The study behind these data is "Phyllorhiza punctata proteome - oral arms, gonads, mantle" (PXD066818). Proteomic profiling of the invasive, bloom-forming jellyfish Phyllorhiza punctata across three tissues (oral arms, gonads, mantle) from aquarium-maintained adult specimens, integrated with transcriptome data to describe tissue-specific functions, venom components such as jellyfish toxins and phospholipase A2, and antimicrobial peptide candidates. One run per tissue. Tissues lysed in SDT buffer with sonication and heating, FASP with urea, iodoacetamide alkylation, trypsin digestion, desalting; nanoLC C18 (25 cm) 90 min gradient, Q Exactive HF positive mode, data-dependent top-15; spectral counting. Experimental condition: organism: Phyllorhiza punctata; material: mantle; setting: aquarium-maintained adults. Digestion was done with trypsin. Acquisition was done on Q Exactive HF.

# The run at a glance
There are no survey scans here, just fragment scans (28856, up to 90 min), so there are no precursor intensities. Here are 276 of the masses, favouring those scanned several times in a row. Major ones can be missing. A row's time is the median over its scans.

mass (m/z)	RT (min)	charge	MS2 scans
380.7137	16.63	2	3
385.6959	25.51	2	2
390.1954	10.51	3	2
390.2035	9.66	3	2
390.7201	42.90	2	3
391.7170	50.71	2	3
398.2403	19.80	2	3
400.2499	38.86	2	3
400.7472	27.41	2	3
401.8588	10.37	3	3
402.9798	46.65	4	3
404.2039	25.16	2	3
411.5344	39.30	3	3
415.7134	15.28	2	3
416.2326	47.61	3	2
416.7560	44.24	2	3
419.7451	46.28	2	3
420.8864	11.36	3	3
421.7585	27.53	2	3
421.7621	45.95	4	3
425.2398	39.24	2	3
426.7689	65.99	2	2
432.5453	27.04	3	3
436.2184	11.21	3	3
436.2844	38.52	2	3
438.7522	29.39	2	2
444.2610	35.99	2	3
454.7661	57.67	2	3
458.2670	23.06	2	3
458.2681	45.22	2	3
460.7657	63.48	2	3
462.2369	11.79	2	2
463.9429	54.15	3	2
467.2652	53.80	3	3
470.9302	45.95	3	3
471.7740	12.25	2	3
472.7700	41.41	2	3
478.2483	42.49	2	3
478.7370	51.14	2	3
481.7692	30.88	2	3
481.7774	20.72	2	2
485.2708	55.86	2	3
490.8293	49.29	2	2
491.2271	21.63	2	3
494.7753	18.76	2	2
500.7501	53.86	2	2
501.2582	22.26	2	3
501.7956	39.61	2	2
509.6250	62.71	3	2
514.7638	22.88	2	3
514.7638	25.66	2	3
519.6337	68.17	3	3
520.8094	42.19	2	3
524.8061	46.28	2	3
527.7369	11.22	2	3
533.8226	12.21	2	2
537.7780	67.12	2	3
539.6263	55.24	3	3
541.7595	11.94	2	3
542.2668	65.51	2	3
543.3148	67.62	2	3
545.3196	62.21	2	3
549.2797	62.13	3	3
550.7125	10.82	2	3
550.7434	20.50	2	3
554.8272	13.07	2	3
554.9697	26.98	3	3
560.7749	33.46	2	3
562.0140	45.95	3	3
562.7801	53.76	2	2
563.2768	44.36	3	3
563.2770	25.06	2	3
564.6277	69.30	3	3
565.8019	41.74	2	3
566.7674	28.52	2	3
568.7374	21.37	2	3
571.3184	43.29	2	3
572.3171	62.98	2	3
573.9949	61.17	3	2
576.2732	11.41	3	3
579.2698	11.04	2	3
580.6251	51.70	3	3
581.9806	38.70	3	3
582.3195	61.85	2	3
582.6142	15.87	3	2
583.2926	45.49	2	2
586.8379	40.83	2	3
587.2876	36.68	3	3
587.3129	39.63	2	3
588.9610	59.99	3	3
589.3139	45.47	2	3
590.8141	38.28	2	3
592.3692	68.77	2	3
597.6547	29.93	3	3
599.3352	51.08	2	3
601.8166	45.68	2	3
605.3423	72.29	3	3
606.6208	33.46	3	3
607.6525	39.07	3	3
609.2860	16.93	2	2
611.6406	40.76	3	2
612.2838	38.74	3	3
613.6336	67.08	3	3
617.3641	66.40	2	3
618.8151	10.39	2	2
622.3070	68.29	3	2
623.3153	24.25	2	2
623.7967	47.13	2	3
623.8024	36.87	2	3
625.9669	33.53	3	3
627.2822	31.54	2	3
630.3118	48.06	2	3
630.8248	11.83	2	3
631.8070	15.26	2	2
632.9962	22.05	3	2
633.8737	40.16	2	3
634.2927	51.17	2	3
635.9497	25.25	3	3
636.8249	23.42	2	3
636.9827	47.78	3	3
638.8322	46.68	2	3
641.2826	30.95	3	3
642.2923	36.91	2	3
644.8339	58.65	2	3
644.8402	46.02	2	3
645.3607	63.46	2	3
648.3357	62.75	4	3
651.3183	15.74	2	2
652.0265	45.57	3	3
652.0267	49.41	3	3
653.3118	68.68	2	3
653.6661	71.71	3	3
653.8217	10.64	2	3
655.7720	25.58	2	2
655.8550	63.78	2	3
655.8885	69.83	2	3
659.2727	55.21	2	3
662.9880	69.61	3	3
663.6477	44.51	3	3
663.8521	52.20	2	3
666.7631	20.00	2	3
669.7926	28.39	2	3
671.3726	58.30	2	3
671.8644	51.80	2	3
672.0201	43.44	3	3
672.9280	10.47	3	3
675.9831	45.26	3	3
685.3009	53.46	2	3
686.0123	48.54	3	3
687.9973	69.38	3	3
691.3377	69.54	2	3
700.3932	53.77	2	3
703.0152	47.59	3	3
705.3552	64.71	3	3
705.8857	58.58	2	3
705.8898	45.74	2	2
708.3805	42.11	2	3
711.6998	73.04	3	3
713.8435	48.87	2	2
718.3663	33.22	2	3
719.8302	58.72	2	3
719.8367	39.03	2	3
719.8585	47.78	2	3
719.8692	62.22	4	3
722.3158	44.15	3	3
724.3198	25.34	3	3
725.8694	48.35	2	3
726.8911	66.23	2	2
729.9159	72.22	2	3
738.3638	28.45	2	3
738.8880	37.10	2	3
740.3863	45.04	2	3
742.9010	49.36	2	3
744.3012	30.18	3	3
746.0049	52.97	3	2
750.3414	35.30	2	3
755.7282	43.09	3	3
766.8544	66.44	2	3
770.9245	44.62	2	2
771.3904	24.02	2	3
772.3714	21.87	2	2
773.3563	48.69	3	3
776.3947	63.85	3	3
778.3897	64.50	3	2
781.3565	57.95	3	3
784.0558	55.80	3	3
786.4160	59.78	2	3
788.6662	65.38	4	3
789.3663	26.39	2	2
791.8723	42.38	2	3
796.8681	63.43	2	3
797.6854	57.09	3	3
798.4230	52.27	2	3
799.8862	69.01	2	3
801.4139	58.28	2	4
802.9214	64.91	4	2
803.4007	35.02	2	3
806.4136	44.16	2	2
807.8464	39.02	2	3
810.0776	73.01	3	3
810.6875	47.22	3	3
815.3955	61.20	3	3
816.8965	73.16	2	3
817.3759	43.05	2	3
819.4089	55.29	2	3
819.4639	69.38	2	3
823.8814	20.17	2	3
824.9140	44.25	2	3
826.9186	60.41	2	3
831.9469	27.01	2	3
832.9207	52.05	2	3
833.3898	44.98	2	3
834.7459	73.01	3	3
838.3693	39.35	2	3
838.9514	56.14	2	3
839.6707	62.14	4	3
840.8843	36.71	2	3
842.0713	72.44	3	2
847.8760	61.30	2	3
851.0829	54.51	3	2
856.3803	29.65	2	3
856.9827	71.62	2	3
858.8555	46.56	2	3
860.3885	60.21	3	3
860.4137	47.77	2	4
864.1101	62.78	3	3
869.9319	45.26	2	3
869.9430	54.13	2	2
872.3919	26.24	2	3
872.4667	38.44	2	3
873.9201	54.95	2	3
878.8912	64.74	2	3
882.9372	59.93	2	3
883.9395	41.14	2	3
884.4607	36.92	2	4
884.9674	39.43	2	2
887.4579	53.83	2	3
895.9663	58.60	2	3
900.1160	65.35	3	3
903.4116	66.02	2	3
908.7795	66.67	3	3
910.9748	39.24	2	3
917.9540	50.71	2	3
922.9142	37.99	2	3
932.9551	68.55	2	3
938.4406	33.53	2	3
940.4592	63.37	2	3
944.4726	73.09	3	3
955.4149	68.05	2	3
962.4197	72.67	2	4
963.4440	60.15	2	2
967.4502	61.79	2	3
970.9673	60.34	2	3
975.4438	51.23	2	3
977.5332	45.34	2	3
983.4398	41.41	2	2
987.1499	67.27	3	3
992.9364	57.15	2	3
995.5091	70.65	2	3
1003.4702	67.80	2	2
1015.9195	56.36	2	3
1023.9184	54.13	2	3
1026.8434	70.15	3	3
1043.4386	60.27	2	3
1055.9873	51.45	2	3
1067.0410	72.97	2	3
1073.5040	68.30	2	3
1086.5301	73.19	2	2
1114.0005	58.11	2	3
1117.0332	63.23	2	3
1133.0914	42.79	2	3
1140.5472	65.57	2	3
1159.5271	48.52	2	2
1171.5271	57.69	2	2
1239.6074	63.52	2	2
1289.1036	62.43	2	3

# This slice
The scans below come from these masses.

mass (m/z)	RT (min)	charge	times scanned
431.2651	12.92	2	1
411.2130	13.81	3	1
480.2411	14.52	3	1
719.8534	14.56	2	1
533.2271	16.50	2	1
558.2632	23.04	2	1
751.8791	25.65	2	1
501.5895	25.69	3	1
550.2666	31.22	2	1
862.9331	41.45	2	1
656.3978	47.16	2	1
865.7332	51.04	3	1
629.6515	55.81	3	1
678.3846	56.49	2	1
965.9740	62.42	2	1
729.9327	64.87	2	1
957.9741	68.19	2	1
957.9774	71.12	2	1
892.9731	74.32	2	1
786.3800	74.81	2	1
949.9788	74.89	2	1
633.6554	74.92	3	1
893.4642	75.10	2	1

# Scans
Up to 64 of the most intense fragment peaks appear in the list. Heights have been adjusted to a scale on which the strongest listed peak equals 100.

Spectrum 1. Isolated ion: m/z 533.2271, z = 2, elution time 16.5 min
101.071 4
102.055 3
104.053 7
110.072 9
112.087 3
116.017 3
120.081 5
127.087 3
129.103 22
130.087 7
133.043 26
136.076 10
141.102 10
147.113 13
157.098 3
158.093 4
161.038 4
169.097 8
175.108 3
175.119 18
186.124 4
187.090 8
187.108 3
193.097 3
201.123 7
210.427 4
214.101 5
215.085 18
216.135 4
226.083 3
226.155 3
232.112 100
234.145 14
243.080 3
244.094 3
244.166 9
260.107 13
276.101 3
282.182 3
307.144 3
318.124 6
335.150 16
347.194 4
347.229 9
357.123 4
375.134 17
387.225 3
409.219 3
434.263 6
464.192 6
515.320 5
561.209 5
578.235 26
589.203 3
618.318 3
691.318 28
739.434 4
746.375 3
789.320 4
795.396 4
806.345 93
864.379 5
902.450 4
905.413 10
Call: C[Carbamidomethyl]VDINEC[Carbamidomethyl]R (99%)
Assignments:
- 102.055: E immonium
- 112.087: R-NH3 immonium
- 133.043: a1
- 158.093: y1-NH3
- 175.119: y1
- 226.083: int. NE-H2O
- 232.112: a2
- 244.094: int. NE
- 260.107: b2
- 318.124: y2-NH3
- 335.150: y2
- 357.123: b3-H2O
- 375.134: b3
- 464.192: y3
- 561.209: y4-NH3
- 578.235: y4
- 691.318: y5
- 789.320: y6-NH3
- 806.345: y6
- 905.413: y7

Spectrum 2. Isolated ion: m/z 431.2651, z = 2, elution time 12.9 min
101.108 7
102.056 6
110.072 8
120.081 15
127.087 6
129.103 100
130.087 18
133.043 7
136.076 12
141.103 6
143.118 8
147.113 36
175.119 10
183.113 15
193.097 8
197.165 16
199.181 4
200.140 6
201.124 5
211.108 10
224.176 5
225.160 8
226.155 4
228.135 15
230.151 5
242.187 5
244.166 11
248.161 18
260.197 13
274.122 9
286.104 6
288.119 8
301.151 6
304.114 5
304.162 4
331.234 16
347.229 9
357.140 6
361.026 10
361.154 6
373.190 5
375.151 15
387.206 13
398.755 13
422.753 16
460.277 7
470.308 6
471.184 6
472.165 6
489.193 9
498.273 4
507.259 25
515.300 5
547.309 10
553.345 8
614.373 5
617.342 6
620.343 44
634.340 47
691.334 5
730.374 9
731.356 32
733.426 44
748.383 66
Call: KILC[Carbamidomethyl]SIK (98%)
Assignments:
- 101.108: a1
- 129.103: y1-H2O
- 130.087: y1-NH3
- 133.043: C(cam) immonium
- 147.113: y1
- 224.176: b2-H2O
- 225.160: b2-NH3
- 242.187: b2
- 260.197: y2
- 347.229: y3
- 361.154: int. LC[Carbamidomethyl]S
- 387.206: int. ILC[Carbamidomethyl]
- 422.753: parent-NH3^2
- 498.273: b4-NH3
- 507.259: y4
- 515.300: b4
- 620.343: y5
- 733.426: y6

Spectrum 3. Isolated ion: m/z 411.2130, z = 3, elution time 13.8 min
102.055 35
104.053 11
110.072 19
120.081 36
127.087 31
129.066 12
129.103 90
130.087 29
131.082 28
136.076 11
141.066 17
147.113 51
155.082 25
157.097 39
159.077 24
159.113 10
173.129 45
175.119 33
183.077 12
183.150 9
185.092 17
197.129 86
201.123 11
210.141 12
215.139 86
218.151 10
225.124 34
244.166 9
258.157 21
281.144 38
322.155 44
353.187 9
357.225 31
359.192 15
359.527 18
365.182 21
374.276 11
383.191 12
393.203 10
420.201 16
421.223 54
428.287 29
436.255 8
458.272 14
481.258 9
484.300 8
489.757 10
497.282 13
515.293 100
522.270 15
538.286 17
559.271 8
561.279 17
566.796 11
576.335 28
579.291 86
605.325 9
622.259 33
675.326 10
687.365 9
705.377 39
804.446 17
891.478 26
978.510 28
Call: QAAC[Carbamidomethyl]IAGVTDPK at M+1 (60%)
Assignments:
- 129.103: y1-H2O
- 130.087: y1-NH3
- 147.113: y1
- 183.077: b2-NH3
- 244.166: y2
- 359.192: y3
- 687.365: y7

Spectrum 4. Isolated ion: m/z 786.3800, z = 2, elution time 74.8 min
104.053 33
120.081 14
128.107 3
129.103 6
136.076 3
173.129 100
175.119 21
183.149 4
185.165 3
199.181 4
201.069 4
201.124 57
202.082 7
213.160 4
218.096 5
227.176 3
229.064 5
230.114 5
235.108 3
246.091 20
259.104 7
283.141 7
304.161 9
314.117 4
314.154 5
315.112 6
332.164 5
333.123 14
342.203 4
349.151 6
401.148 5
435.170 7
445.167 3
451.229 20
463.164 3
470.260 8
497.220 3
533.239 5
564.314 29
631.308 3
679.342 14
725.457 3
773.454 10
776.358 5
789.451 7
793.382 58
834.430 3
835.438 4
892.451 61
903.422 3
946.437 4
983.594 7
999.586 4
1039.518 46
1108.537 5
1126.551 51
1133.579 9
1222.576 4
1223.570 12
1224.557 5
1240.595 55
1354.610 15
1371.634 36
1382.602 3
Call: SIMNSFVNDLFER (99%)
Assignments:
- 104.053: M immonium
- 120.081: F immonium
- 173.129: a2
- 175.119: y1
- 201.124: b2
- 202.082: int. NS
- 218.096: int. MN-CO
- 235.108: int. SF
- 246.091: int. MN
- 304.161: y2
- 314.154: b3-H2O
- 315.112: int. MNS-H2O
- 332.164: b3
- 333.123: int. MNS
- 349.151: int. NSF
- 451.229: y3
- 533.239: b5
- 564.314: y4
- 679.342: y5
- 776.358: y6-NH3
- 793.382: y6
- 892.451: y7
- 1039.518: y8
- 1108.537: y9-H2O
- 1126.551: y9
- 1222.576: y10-H2O
- 1223.570: y10-NH3
- 1240.595: y10
- 1354.610: y11-NH3
- 1371.634: y11

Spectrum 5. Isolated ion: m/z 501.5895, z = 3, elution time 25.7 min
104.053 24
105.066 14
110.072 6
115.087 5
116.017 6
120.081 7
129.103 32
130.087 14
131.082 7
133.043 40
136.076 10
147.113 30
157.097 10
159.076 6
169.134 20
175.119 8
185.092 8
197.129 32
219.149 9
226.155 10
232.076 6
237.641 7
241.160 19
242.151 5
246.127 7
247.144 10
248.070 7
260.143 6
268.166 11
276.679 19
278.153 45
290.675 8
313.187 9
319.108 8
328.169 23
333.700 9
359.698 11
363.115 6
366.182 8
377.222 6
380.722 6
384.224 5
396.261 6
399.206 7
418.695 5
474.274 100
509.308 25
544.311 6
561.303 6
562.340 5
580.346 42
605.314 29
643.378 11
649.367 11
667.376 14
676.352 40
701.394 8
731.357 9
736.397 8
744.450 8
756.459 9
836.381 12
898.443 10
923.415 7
Call: SPKP[Oxidation]VAAC[Carbamidomethyl]AMPVMK (90%)
Assignments:
- 104.053: M immonium
- 129.103: y1-H2O
- 130.087: y1-NH3
- 133.043: C(cam) immonium
- 147.113: y1
- 157.097: b3^2
- 169.134: int. PV-CO
- 185.092: b2
- 197.129: int. PV
- 226.155: int. PK
- 232.076: int. AC[Carbamidomethyl]
- 237.641: y4^2
- 242.151: int. KP[Oxidation]
- 260.143: y2-H2O
- 278.153: y2
- 313.187: b3
- 328.169: int. MPV
- 363.115: int. C[Carbamidomethyl]AM
- 377.222: y3
- 399.206: int. AMPV
- 418.695: y7^2
- 474.274: y4
- 509.308: int. PKP[Oxidation]VA
- 580.346: int. PKP[Oxidation]VAA
- 605.314: y5
- 649.367: b7-H2O
- 667.376: b7
- 676.352: y6
- 836.381: y7
- 898.443: b9

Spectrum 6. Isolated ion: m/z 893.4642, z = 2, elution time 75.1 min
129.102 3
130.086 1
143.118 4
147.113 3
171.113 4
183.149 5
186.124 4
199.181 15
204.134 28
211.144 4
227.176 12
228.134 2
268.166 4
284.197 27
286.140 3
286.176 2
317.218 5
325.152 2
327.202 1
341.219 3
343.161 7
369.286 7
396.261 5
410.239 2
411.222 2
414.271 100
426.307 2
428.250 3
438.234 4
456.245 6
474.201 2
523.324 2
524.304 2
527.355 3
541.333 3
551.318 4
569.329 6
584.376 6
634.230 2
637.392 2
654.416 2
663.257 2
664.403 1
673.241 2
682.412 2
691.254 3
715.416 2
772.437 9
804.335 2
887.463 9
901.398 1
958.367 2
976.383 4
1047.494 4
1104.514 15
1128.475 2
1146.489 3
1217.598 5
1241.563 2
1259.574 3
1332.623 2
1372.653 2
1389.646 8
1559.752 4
Call: ILGLGDLGC[Carbamidomethyl]Q[Deamidated]GMGIPVGK (90%)
Assignments:
- 129.102: y1-H2O
- 130.086: y1-NH3
- 147.113: y1
- 186.124: y2-H2O
- 199.181: a2
- 204.134: y2
- 227.176: b2
- 228.134: int. GLG
- 268.166: int. GIP
- 284.197: b3
- 286.140: int. LGD
- 286.176: y3-NH3
- 341.219: int. LGLG
- 343.161: int. GLGD
- 541.333: a6
- 551.318: b6-H2O
- 569.329: b6
- 654.416: a7
- 664.403: b7-H2O
- 682.412: b7
- 887.463: y9
- 1047.494: y10
- 1104.514: y11
- 1217.598: y12
- 1332.623: y13
- 1389.646: y14
- 1559.752: y16

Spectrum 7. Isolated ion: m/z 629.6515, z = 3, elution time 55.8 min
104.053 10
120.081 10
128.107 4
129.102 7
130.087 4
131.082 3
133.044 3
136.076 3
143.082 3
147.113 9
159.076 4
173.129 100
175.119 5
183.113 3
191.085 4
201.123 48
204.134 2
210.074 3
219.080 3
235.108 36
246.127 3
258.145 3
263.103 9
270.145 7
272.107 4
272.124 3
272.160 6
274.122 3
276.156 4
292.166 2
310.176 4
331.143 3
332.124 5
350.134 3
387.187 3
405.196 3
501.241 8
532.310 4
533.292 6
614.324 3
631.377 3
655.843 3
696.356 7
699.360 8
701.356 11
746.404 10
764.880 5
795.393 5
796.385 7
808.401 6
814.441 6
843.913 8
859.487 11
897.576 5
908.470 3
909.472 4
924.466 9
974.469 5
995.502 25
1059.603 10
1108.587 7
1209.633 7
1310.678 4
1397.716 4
Call: SLASMSTTLAEIYKDEK (99%)
Assignments:
- 104.053: M immonium
- 129.102: y1-H2O
- 130.087: y1-NH3
- 131.082: int. AS-CO
- 136.076: Y immonium
- 147.113: y1
- 159.076: int. AS
- 173.129: a2
- 183.113: b2-H2O
- 191.085: int. SM-CO
- 201.123: b2
- 219.080: int. SM
- 258.145: y2-H2O
- 272.160: b3
- 276.156: y2
- 292.166: int. YK
- 655.843: y11^2
- 699.360: y12^2
- 764.880: y13^2
- 808.401: y14^2
- 843.913: y15^2
- 924.466: y7
- 995.502: y8
- 1108.587: y9
- 1209.633: y10
- 1310.678: y11
- 1397.716: y12

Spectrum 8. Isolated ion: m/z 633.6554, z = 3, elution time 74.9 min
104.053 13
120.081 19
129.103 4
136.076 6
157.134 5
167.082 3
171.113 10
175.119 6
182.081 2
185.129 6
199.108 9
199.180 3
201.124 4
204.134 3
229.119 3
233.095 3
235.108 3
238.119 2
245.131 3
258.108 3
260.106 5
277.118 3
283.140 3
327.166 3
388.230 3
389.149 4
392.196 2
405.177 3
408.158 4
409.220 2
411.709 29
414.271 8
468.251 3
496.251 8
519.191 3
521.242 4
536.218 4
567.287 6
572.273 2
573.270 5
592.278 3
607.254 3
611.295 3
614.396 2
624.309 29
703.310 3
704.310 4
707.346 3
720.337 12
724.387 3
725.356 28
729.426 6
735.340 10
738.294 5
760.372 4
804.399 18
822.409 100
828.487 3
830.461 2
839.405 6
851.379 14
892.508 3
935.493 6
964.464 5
Call: LAMQEFMILPTGASSFR (99%)
Assignments:
- 104.053: M immonium
- 120.081: F immonium
- 157.134: a2
- 171.113: int. PT-CO
- 175.119: y1
- 185.129: b2
- 199.108: int. PT
- 235.108: int. SF
- 245.131: int. MI
- 258.108: int. QE
- 260.106: int. MQ
- 277.118: int. EF
- 327.166: int. PTGA
- 389.149: int. MQE
- 392.196: y3-NH3
- 405.177: int. QEF
- 408.158: int. EFM
- 409.220: y3
- 411.709: y8^2
- 468.251: y9^2
- 496.251: y4
- 521.242: int. EFMI
- 536.218: int. MQEF
- 567.287: y5
- 573.270: b5
- 624.309: y6
- 703.310: b6-NH3
- 707.346: y7-H2O
- 720.337: b6
- 725.356: y7
- 804.399: y8-H2O
- 822.409: y8
- 851.379: b7
- 935.493: y9
- 964.464: b8

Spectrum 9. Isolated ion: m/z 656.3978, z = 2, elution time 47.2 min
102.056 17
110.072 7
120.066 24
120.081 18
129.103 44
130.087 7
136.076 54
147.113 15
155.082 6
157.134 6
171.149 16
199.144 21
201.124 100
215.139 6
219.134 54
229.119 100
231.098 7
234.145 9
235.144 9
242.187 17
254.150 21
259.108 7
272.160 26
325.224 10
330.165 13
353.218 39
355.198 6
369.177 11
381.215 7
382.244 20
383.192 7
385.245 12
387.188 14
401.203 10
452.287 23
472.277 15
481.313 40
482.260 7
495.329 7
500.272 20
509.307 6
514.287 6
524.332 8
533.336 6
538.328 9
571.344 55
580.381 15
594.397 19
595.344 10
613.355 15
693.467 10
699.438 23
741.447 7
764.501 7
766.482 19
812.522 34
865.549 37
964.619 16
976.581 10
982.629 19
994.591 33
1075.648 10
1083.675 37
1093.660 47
Call: VETGILKPGVVVT (99%)
Assignments:
- 102.056: y1-H2O
- 120.066: y1
- 155.082: int. PG
- 171.149: int. VV-CO
- 199.144: int. VV
- 201.124: a2
- 219.134: y2
- 229.119: b2
- 231.098: int. ET
- 242.187: int. LK
- 254.150: int. PGV
- 272.160: int. TGI
- 330.165: b3
- 353.218: int. PGVV
- 369.177: b4-H2O
- 382.244: int. KPGV
- 385.245: int. TGIL
- 387.188: b4
- 401.203: int. ETGI
- 452.287: int. PGVVV
- 472.277: a5
- 482.260: b5-H2O
- 500.272: b5
- 533.336: y11-H2O^2
- 538.328: b11-H2O^2
- 571.344: y6
- 595.344: b6-H2O
- 613.355: b6
- 699.438: y7
- 741.447: b7
- 812.522: y8
- 964.619: y10-H2O
- 976.581: b10-H2O
- 982.629: y10
- 994.591: b10
- 1075.648: b11-H2O
- 1083.675: y11
- 1093.660: b11

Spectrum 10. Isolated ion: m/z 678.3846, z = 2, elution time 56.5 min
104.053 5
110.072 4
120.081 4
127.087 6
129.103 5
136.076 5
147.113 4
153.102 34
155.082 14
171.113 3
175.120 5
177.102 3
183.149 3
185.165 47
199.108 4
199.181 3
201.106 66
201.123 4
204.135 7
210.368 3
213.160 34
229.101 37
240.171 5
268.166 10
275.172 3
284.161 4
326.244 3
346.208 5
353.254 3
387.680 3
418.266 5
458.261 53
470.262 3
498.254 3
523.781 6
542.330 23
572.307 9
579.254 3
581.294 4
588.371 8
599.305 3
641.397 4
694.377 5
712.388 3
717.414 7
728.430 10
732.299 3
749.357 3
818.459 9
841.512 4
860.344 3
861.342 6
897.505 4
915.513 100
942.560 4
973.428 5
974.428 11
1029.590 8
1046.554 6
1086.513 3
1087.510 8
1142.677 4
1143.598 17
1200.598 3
Call: LVPMPTEGLTLGK (99%)
Assignments:
- 104.053: M immonium
- 129.103: y1-H2O
- 147.113: y1
- 171.113: int. GL
- 185.165: a2
- 199.108: int. PT
- 201.106: int. PM-CO
- 204.135: y2
- 213.160: b2
- 229.101: int. PM
- 418.266: y4
- 458.261: y9^2
- 498.254: int. PTEGL
- 523.781: y10^2
- 572.307: y11^2
- 588.371: y6
- 599.305: int. PTEGLT
- 717.414: y7
- 818.459: y8
- 897.505: y9-H2O
- 915.513: y9
- 1046.554: y10
- 1143.598: y11

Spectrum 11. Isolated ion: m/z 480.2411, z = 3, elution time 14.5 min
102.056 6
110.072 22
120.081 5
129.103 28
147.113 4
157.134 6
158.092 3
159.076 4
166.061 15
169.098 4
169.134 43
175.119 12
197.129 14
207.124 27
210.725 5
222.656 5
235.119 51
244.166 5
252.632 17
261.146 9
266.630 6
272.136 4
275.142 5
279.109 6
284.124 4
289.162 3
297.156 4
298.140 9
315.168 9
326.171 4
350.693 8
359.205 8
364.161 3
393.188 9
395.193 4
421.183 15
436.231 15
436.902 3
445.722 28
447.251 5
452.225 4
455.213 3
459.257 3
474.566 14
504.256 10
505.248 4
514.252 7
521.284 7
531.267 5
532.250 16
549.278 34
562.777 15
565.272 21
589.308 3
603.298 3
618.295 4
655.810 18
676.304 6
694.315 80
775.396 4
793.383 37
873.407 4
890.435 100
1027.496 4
Call: KN[Deamidated]APHPLDDFQR (98%)
Assignments:
- 110.072: H immonium
- 120.081: F immonium
- 158.092: y1-NH3
- 169.098: int. AP
- 175.119: y1
- 207.124: int. PH-CO
- 235.119: int. PH
- 266.630: b5-NH3^2
- 275.142: b5^2
- 284.124: int. N[Deamidated]AP
- 297.156: b3-H2O
- 298.140: b3-NH3
- 315.168: b3
- 326.171: int. PLD
- 395.193: b4-NH3
- 421.183: int. N[Deamidated]APH
- 445.722: y7^2
- 474.566: parent-NH3^3
- 505.248: y8-H2O^2
- 514.252: y8^2
- 521.284: a5
- 531.267: b5-H2O
- 532.250: b5-NH3
- 549.278: b5
- 562.777: y9^2
- 565.272: y4
- 655.810: y11^2
- 793.383: y6
- 873.407: y7-NH3
- 890.435: y7
- 1027.496: y8

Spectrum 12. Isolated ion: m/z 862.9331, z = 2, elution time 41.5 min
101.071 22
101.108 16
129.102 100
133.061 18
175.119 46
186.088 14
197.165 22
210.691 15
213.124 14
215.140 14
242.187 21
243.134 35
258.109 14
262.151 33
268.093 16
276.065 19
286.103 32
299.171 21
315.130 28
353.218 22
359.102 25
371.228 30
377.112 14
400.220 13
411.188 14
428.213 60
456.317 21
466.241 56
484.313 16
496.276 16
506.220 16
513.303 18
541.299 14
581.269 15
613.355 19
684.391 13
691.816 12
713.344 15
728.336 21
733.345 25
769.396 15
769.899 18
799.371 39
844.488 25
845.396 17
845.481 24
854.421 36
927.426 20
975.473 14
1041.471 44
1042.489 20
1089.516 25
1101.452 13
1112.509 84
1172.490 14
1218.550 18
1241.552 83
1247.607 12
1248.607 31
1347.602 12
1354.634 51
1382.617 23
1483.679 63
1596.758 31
Call: KLEIEANNAFEQYR (99%)
Assignments:
- 101.071: Q immonium
- 101.108: a1
- 175.119: y1
- 186.088: int. AN
- 215.140: int. LE-CO
- 242.187: b2
- 243.134: int. LE
- 258.109: int. EQ
- 315.130: int. EAN
- 353.218: b3-H2O
- 371.228: b3
- 428.213: int. IEAN
- 456.317: a4
- 466.241: y3
- 484.313: b4
- 613.355: b5
- 684.391: b6
- 733.345: y12-H2O^2
- 854.421: parent-NH3^2
- 927.426: y7
- 1041.471: y8
- 1112.509: y9
- 1241.552: y10
- 1354.634: y11
- 1483.679: y12
- 1596.758: y13

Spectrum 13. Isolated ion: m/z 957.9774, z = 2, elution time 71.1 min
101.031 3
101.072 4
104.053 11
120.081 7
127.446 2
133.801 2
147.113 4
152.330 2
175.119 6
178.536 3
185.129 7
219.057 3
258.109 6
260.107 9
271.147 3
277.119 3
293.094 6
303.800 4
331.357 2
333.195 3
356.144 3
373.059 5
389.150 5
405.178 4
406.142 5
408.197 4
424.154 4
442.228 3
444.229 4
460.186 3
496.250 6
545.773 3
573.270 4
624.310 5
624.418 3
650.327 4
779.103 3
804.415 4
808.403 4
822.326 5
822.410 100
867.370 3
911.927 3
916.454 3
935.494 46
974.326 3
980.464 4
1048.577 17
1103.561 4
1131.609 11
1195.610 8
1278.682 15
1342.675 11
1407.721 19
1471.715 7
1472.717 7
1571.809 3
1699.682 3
Relative to scan 8, this peptide measures about 16.00 Da heavier. Recurring here: scan 8's b2, b5, y1, y4, y6, y8 and y9. Moved by the same mass: that scan's b7 to 867.370, b8 to 980.464.
Call: LAMQEFM[Oxidation]ILPTGASSFR (99%)
Assignments:
- 101.072: Q immonium
- 104.053: M immonium
- 120.081: F immonium
- 175.119: y1
- 185.129: b2
- 258.109: int. QE
- 260.107: int. MQ
- 277.119: int. EF
- 389.150: int. MQE
- 405.178: int. QEF
- 406.142: int. EFM[Oxidation]-H2O
- 408.197: int. FM[Oxidation]I
- 424.154: int. EFM[Oxidation]
- 444.229: b4
- 460.186: int. AMQE
- 496.250: y4
- 573.270: b5
- 624.310: y6
- 822.410: y8
- 867.370: b7
- 916.454: b8-CH4SO
- 935.494: y9
- 980.464: b8
- 1048.577: y10
- 1131.609: y11-CH4SO
- 1195.610: y11
- 1278.682: y12-CH4SO
- 1342.675: y12
- 1407.721: y13-CH4SO
- 1471.715: y13
- 1472.717: y13 isotope

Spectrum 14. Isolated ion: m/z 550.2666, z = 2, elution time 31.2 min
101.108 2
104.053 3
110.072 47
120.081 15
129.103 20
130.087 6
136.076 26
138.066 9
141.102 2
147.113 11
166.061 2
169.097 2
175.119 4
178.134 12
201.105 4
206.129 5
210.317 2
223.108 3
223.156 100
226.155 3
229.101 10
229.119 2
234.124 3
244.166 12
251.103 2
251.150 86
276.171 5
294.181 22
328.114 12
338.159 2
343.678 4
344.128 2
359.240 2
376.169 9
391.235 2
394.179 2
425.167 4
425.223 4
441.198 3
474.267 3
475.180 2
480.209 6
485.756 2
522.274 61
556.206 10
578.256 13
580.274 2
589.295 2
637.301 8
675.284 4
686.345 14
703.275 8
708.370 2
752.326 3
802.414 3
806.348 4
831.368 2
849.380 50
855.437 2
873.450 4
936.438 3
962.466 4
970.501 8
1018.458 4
Call: HLPDDPMFK (99%)
Assignments:
- 101.108: K immonium
- 104.053: M immonium
- 110.072: H immonium
- 120.081: F immonium
- 129.103: y1-H2O
- 130.087: y1-NH3
- 147.113: y1
- 201.105: int. PM-CO
- 223.156: a2
- 229.101: int. PM
- 251.150: b2
- 276.171: y2-H2O
- 294.181: y2
- 328.114: int. PDD
- 338.159: b6^2
- 344.128: int. DPM
- 376.169: int. PMF
- 425.167: int. PDDP
- 425.223: y3
- 441.198: int. LPDD
- 522.274: y4
- 556.206: int. PDDPM
- 578.256: b5
- 637.301: y5
- 703.275: int. PDDPMF
- 752.326: y6
- 806.348: b7
- 831.368: y7-H2O
- 849.380: y7
- 962.466: y8

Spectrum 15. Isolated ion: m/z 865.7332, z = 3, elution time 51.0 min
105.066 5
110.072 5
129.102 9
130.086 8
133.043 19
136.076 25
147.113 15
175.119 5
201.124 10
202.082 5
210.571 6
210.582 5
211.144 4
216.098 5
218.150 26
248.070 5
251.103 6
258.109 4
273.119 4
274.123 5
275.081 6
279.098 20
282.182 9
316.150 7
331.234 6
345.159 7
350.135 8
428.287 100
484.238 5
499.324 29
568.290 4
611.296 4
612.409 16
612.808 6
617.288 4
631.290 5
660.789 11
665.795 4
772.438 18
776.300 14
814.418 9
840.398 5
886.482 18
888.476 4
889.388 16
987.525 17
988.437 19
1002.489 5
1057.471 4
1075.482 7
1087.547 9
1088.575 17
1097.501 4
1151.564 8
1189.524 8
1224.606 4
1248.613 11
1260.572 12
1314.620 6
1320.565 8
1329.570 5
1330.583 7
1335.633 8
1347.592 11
Call: YEKSMDIVSNASC[Carbamidomethyl]TTNC[Carbamidomethyl]LAPLAK + a sodium ion in place of a proton (+21.982 Da) (site open) (90%)
Assignments:
- 129.102: y1-H2O
- 130.086: y1-NH3
- 133.043: C(cam) immonium
- 136.076: Y immonium
- 147.113: y1
- 201.124: y2-NH3
- 202.082: int. SN
- 211.144: int. PL
- 216.098: int. TN
- 218.150: y2
- 248.070: int. SC[Carbamidomethyl]
- 273.119: int. SNA
- 274.123: int. C[Carbamidomethyl]L
- 275.081: int. NC[Carbamidomethyl]
- 282.182: int. LAP
- 331.234: y3
- 345.159: int. C[Carbamidomethyl]LA
- 428.287: y4
- 499.324: y5
- 612.409: y6
- 665.795: b12-NH3^2
- 772.438: y7
- 776.300: b6
- 886.482: y8
- 889.388: b7
- 987.525: y9
- 988.437: b8
- 1057.471: b9-H2O
- 1075.482: b9
- 1088.575: y10
- 1189.524: b10
- 1248.613: y11
- 1260.572: b11
- 1329.570: b12-H2O
- 1330.583: b12-NH3
- 1335.633: y12
- 1347.592: b12

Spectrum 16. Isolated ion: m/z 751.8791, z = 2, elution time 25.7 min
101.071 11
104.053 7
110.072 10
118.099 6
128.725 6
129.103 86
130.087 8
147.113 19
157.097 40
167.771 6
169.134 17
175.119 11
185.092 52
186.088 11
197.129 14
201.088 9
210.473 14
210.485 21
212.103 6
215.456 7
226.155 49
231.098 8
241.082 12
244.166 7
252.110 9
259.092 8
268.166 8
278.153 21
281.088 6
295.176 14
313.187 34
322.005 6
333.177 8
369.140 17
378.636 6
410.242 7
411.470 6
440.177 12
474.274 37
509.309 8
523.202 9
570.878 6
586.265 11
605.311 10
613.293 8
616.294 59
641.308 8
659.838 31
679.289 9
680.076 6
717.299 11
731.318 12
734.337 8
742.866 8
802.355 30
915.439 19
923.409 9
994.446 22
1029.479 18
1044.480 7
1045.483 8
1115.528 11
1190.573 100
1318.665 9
The same neutral mass as scan 5, in a different charge state and at about the same time. A modification may sit on another residue here, which would move the fragments between the two sites. The peaks in common include scan 5's b2, b3, y1, y2 and y4.
Call: SPKPVAAC[Carbamidomethyl]AM[Oxidation]PVMK (99%)
Assignments:
- 104.053: M immonium
- 129.103: y1-H2O
- 130.087: y1-NH3
- 147.113: y1
- 157.097: a2
- 169.134: int. PV-CO
- 185.092: b2
- 197.129: int. PV
- 226.155: int. PK
- 268.166: int. PVA
- 278.153: y2
- 295.176: b3-H2O
- 313.187: b3
- 410.242: b4
- 474.274: y4
- 509.309: b5
- 659.838: y12^2
- 742.866: parent-H2O^2
- 923.409: y8
- 994.446: y9
- 1029.479: b10
- 1190.573: y11
- 1318.665: y12

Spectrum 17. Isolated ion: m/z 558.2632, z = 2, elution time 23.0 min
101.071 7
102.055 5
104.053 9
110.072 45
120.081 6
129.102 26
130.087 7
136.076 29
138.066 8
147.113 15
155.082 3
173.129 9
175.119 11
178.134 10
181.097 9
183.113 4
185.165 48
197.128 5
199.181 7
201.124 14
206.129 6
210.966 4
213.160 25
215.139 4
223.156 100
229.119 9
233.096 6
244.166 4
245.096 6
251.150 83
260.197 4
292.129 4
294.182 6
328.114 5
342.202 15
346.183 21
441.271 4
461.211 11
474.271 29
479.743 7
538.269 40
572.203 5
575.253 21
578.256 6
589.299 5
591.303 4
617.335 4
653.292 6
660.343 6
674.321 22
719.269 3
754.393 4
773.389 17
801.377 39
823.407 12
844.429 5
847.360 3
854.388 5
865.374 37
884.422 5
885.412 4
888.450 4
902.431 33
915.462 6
Against scan 14, the neutral mass is about 15.99 Da heavier. Recurring here: scan 14's b2, b5, y1 and y2. Shifted by that mass: that scan's y4 to 538.269, y5 to 653.292, y7 to 865.374.
Call: HLPDDPM[Oxidation]FK (98%)
Assignments:
- 104.053: M immonium
- 110.072: H immonium
- 120.081: F immonium
- 129.102: y1-H2O
- 130.087: y1-NH3
- 147.113: y1
- 223.156: a2
- 251.150: b2
- 294.182: y2
- 328.114: int. PDD
- 474.271: y4-CH4SO
- 538.269: y4
- 572.203: int. PDDPM[Oxidation]
- 578.256: b5
- 589.299: y5-CH4SO
- 653.292: y5
- 719.269: int. PDDPM[Oxidation]F
- 801.377: y7-CH4SO
- 847.360: y7-H2O
- 865.374: y7

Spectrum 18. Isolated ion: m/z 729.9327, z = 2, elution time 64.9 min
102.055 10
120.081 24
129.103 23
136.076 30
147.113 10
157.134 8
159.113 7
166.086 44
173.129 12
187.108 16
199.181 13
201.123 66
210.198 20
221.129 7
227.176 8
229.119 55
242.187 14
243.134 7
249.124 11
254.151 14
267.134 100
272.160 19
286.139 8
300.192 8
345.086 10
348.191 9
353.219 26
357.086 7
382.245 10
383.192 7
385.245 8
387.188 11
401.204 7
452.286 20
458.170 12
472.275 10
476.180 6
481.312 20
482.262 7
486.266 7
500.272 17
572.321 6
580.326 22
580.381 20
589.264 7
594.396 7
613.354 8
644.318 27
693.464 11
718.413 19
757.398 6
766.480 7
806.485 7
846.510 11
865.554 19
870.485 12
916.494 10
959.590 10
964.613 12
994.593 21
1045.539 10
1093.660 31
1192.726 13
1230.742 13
Relative to scan 9, the neutral mass is about 147.07 Da heavier. Shared peaks include scan 9's b2, b4, b5, b6, b10 and b11. Moved by the same mass: that scan's y1 to 267.134 (y2 here), y6 to 718.413 (y7 here), y7 to 846.510 (y8 here), y8 to 959.590 (y9 here), y11 to 1230.742 (y12 here).
Call: VETGILKPGVVVTF (98%)
Assignments:
- 102.055: E immonium
- 120.081: F immonium
- 166.086: y1
- 199.181: int. IL-CO
- 201.123: a2
- 227.176: int. IL
- 229.119: b2
- 242.187: int. LK
- 249.124: y2-H2O
- 254.151: int. PGV
- 267.134: y2
- 272.160: int. TGI
- 300.192: int. VVT
- 348.191: y3-H2O
- 353.219: int. PGVV
- 382.245: int. KPGV
- 385.245: int. TGIL
- 387.188: b4
- 401.204: int. ETGI
- 452.286: int. PGVVV
- 472.275: a5
- 482.262: b5-H2O
- 500.272: b5
- 613.354: b6
- 718.413: y7
- 846.510: y8
- 959.590: y9
- 994.593: b10
- 1093.660: b11
- 1192.726: b12
- 1230.742: y12

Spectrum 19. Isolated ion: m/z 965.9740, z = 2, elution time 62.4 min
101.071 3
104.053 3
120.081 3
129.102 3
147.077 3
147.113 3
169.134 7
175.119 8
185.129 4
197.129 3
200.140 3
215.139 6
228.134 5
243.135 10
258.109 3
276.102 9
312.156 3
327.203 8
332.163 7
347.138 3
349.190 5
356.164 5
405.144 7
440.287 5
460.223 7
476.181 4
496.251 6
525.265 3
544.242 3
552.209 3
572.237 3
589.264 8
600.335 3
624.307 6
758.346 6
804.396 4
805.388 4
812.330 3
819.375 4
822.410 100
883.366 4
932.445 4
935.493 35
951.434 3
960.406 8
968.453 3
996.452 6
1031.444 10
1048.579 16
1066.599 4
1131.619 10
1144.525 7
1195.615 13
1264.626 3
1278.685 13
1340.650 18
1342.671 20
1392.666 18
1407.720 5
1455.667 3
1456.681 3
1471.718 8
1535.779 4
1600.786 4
Against scan 13, the neutral mass is about 15.99 Da heavier. The peaks in common include scan 13's y4, y6, y8, y9, y10, y11, y12 and y13. Shifted by that mass: that scan's b4 to 460.223, b5 to 589.264, b7 to 883.366, b8 to 996.452.
Call: LAM[Oxidation]QEFM[Oxidation]ILPTGASSFR (99%)
Assignments:
- 101.071: Q immonium
- 104.053: M immonium
- 120.081: F immonium
- 175.119: y1
- 185.129: b2
- 258.109: int. QE
- 276.102: int. M[Oxidation]Q
- 332.163: b3
- 347.138: int. AM[Oxidation]Q
- 405.144: int. M[Oxidation]QE
- 460.223: b4
- 476.181: int. AM[Oxidation]QE
- 496.251: y4
- 525.265: b5-CH4SO
- 552.209: int. M[Oxidation]QEF
- 572.237: b5-NH3
- 589.264: b5
- 624.307: y6
- 804.396: y8-H2O
- 805.388: y8-NH3
- 819.375: b7-CH4SO
- 822.410: y8
- 883.366: b7
- 935.493: y9
- 968.453: a8
- 996.452: b8
- 1048.579: y10
- 1131.619: y11-CH4SO
- 1195.615: y11
- 1278.685: y12-CH4SO
- 1342.671: y12
- 1407.720: y13-CH4SO
- 1471.718: y13
- 1535.779: y14-CH4SO

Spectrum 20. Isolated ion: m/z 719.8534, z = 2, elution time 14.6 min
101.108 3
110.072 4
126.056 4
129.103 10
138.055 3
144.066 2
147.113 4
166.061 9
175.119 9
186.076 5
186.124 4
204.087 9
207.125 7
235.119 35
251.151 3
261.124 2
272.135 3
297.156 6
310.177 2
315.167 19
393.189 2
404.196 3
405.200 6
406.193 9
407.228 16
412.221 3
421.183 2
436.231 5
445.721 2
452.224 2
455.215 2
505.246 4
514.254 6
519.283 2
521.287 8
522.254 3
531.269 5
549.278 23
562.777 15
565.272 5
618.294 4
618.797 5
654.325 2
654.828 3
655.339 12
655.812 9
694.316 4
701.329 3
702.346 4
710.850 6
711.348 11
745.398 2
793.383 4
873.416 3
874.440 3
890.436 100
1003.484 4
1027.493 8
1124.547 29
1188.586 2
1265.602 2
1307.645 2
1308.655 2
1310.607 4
Same neutral mass as scan 11, in a different charge state and at about the same time. Recurring here: scan 11's y4, y6, y7, y7^2, y8, y8^2, y9^2 and y11^2.
Call: KN[Deamidated]APHPLDDFQR (98%)
Assignments:
- 101.108: a1
- 110.072: H immonium
- 175.119: y1
- 207.125: int. PH-CO
- 235.119: int. PH
- 297.156: b3-H2O
- 315.167: b3
- 412.221: b4
- 421.183: int. N[Deamidated]APH
- 445.721: y7^2
- 505.246: y8-H2O^2
- 514.254: y8^2
- 531.269: b5-H2O
- 549.278: b5
- 562.777: y9^2
- 565.272: y4
- 655.812: y11^2
- 710.850: parent-H2O^2
- 711.348: parent-NH3^2
- 793.383: y6
- 873.416: y7-NH3
- 874.440: b8
- 890.436: y7
- 1027.493: y8
- 1124.547: y9
- 1310.607: y11

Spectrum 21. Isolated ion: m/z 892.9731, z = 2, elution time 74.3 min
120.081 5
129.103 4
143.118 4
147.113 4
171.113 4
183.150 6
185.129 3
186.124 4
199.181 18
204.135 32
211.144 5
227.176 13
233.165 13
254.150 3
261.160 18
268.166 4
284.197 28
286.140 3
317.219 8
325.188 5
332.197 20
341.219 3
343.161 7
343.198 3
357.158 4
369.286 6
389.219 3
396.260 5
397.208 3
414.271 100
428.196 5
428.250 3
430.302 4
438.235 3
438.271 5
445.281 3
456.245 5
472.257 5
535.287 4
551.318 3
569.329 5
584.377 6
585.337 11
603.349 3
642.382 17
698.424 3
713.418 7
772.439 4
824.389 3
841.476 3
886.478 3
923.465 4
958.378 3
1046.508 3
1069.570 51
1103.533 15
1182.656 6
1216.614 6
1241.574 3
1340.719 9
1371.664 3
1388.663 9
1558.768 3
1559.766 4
Relative to scan 6, the neutral mass is about 0.98 Da lighter. Recurring here: scan 6's b2, b3, b6, y1 and y2. Moved by the same mass: scan 6's y9 to 886.478, y10 to 1046.508, y11 to 1103.533, y12 to 1216.614, y14 to 1388.663.
Call: ILGLGDLGC[Carbamidomethyl]QGMGIPVGK (99%)
Assignments:
- 129.103: y1-H2O
- 147.113: y1
- 186.124: y2-H2O
- 199.181: a2
- 204.135: y2
- 227.176: b2
- 254.150: int. PVG
- 268.166: int. GIP
- 284.197: b3
- 286.140: int. LGD
- 341.219: int. LGLG
- 343.161: int. GLGD
- 551.318: b6-H2O
- 569.329: b6
- 886.478: y9
- 1046.508: y10
- 1103.533: y11
- 1216.614: y12
- 1388.663: y14
- 1558.768: y16
- 1559.766: y16 isotope

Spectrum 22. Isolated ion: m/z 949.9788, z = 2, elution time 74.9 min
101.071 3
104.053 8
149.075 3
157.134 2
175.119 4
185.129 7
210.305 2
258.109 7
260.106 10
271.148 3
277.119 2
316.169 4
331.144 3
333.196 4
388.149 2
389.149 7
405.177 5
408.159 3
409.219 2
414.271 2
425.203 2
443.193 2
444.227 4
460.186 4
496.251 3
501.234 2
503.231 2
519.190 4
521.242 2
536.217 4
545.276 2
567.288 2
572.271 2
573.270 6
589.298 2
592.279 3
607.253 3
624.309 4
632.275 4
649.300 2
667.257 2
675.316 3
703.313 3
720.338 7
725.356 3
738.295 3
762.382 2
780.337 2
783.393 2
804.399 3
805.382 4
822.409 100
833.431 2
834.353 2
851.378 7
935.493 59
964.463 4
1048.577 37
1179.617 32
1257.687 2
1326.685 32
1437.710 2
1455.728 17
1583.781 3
Same neutral mass as scan 8, at another charge and at about the same time. Shared peaks include that scan's y1, y3, y4, y5, y6, y7, y8 and y9.
Call: LAMQEFMILPTGASSFR (99%)
Assignments:
- 101.071: Q immonium
- 104.053: M immonium
- 157.134: a2
- 175.119: y1
- 185.129: b2
- 258.109: int. QE
- 260.106: int. MQ
- 277.119: int. EF
- 316.169: b3
- 331.144: int. AMQ
- 389.149: int. MQE
- 405.177: int. QEF
- 408.159: int. EFM
- 409.219: y3
- 444.227: b4
- 460.186: int. AMQE
- 496.251: y4
- 521.242: int. EFMI
- 536.217: int. MQEF
- 545.276: a5
- 567.288: y5
- 573.270: b5
- 624.309: y6
- 703.313: b6-NH3
- 720.338: b6
- 725.356: y7
- 783.393: y14-H2O^2
- 804.399: y8-H2O
- 805.382: y8-NH3
- 822.409: y8
- 834.353: b7-NH3
- 851.378: b7
- 935.493: y9
- 964.463: b8
- 1048.577: y10
- 1179.617: y11
- 1326.685: y12
- 1437.710: y13-H2O
- 1455.728: y13
- 1583.781: y14

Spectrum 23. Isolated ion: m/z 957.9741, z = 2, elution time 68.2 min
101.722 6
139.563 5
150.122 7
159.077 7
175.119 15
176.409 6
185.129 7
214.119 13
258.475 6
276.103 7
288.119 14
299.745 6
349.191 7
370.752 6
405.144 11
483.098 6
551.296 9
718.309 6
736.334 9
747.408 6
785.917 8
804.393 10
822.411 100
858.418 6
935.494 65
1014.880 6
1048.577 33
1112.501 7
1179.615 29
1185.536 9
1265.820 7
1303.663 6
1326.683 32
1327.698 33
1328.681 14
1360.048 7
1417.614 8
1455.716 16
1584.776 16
The same precursor as scan 13, but 3 min earlier. A modification may sit on another residue here, which would move the fragments between the two sites. Shared peaks include scan 13's b2, y1, y8, y9 and y10.
Call: LAM[Oxidation]QEFMILPTGASSFR (99%)
Assignments:
- 159.077: int. TG
- 175.119: y1
- 185.129: b2
- 276.103: int. M[Oxidation]Q
- 405.144: int. M[Oxidation]QE
- 736.334: b6
- 804.393: y8-H2O
- 822.411: y8
- 935.494: y9
- 1048.577: y10
- 1179.615: y11
- 1326.683: y12
- 1455.716: y13

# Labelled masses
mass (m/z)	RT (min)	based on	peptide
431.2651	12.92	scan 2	KILC[Carbamidomethyl]SIK
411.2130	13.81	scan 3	QAAC[Carbamidomethyl]IAGVTDPK at M+1 (uncertain)
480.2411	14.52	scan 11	KN[Deamidated]APHPLDDFQR
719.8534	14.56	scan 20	KN[Deamidated]APHPLDDFQR
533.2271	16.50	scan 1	C[Carbamidomethyl]VDINEC[Carbamidomethyl]R
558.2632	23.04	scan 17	HLPDDPM[Oxidation]FK
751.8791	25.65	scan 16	SPKPVAAC[Carbamidomethyl]AM[Oxidation]PVMK
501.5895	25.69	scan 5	SPKP[Oxidation]VAAC[Carbamidomethyl]AMPVMK
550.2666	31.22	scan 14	HLPDDPMFK
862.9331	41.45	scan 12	KLEIEANNAFEQYR
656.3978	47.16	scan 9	VETGILKPGVVVT
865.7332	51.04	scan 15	YEKSMDIVSNASC[Carbamidomethyl]TTNC[Carbamidomethyl]LAPLAK, carrying a sodium ion in place of a proton (+21.982 Da) at an undetermined site
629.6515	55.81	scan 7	SLASMSTTLAEIYKDEK
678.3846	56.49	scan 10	LVPMPTEGLTLGK
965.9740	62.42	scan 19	LAM[Oxidation]QEFM[Oxidation]ILPTGASSFR
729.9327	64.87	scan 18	VETGILKPGVVVTF
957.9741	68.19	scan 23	LAM[Oxidation]QEFMILPTGASSFR
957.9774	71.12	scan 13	LAMQEFM[Oxidation]ILPTGASSFR
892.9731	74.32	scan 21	ILGLGDLGC[Carbamidomethyl]QGMGIPVGK
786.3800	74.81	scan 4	SIMNSFVNDLFER
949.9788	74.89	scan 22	LAMQEFMILPTGASSFR
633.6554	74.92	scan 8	LAMQEFMILPTGASSFR
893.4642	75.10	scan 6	ILGLGDLGC[Carbamidomethyl]Q[Deamidated]GMGIPVGK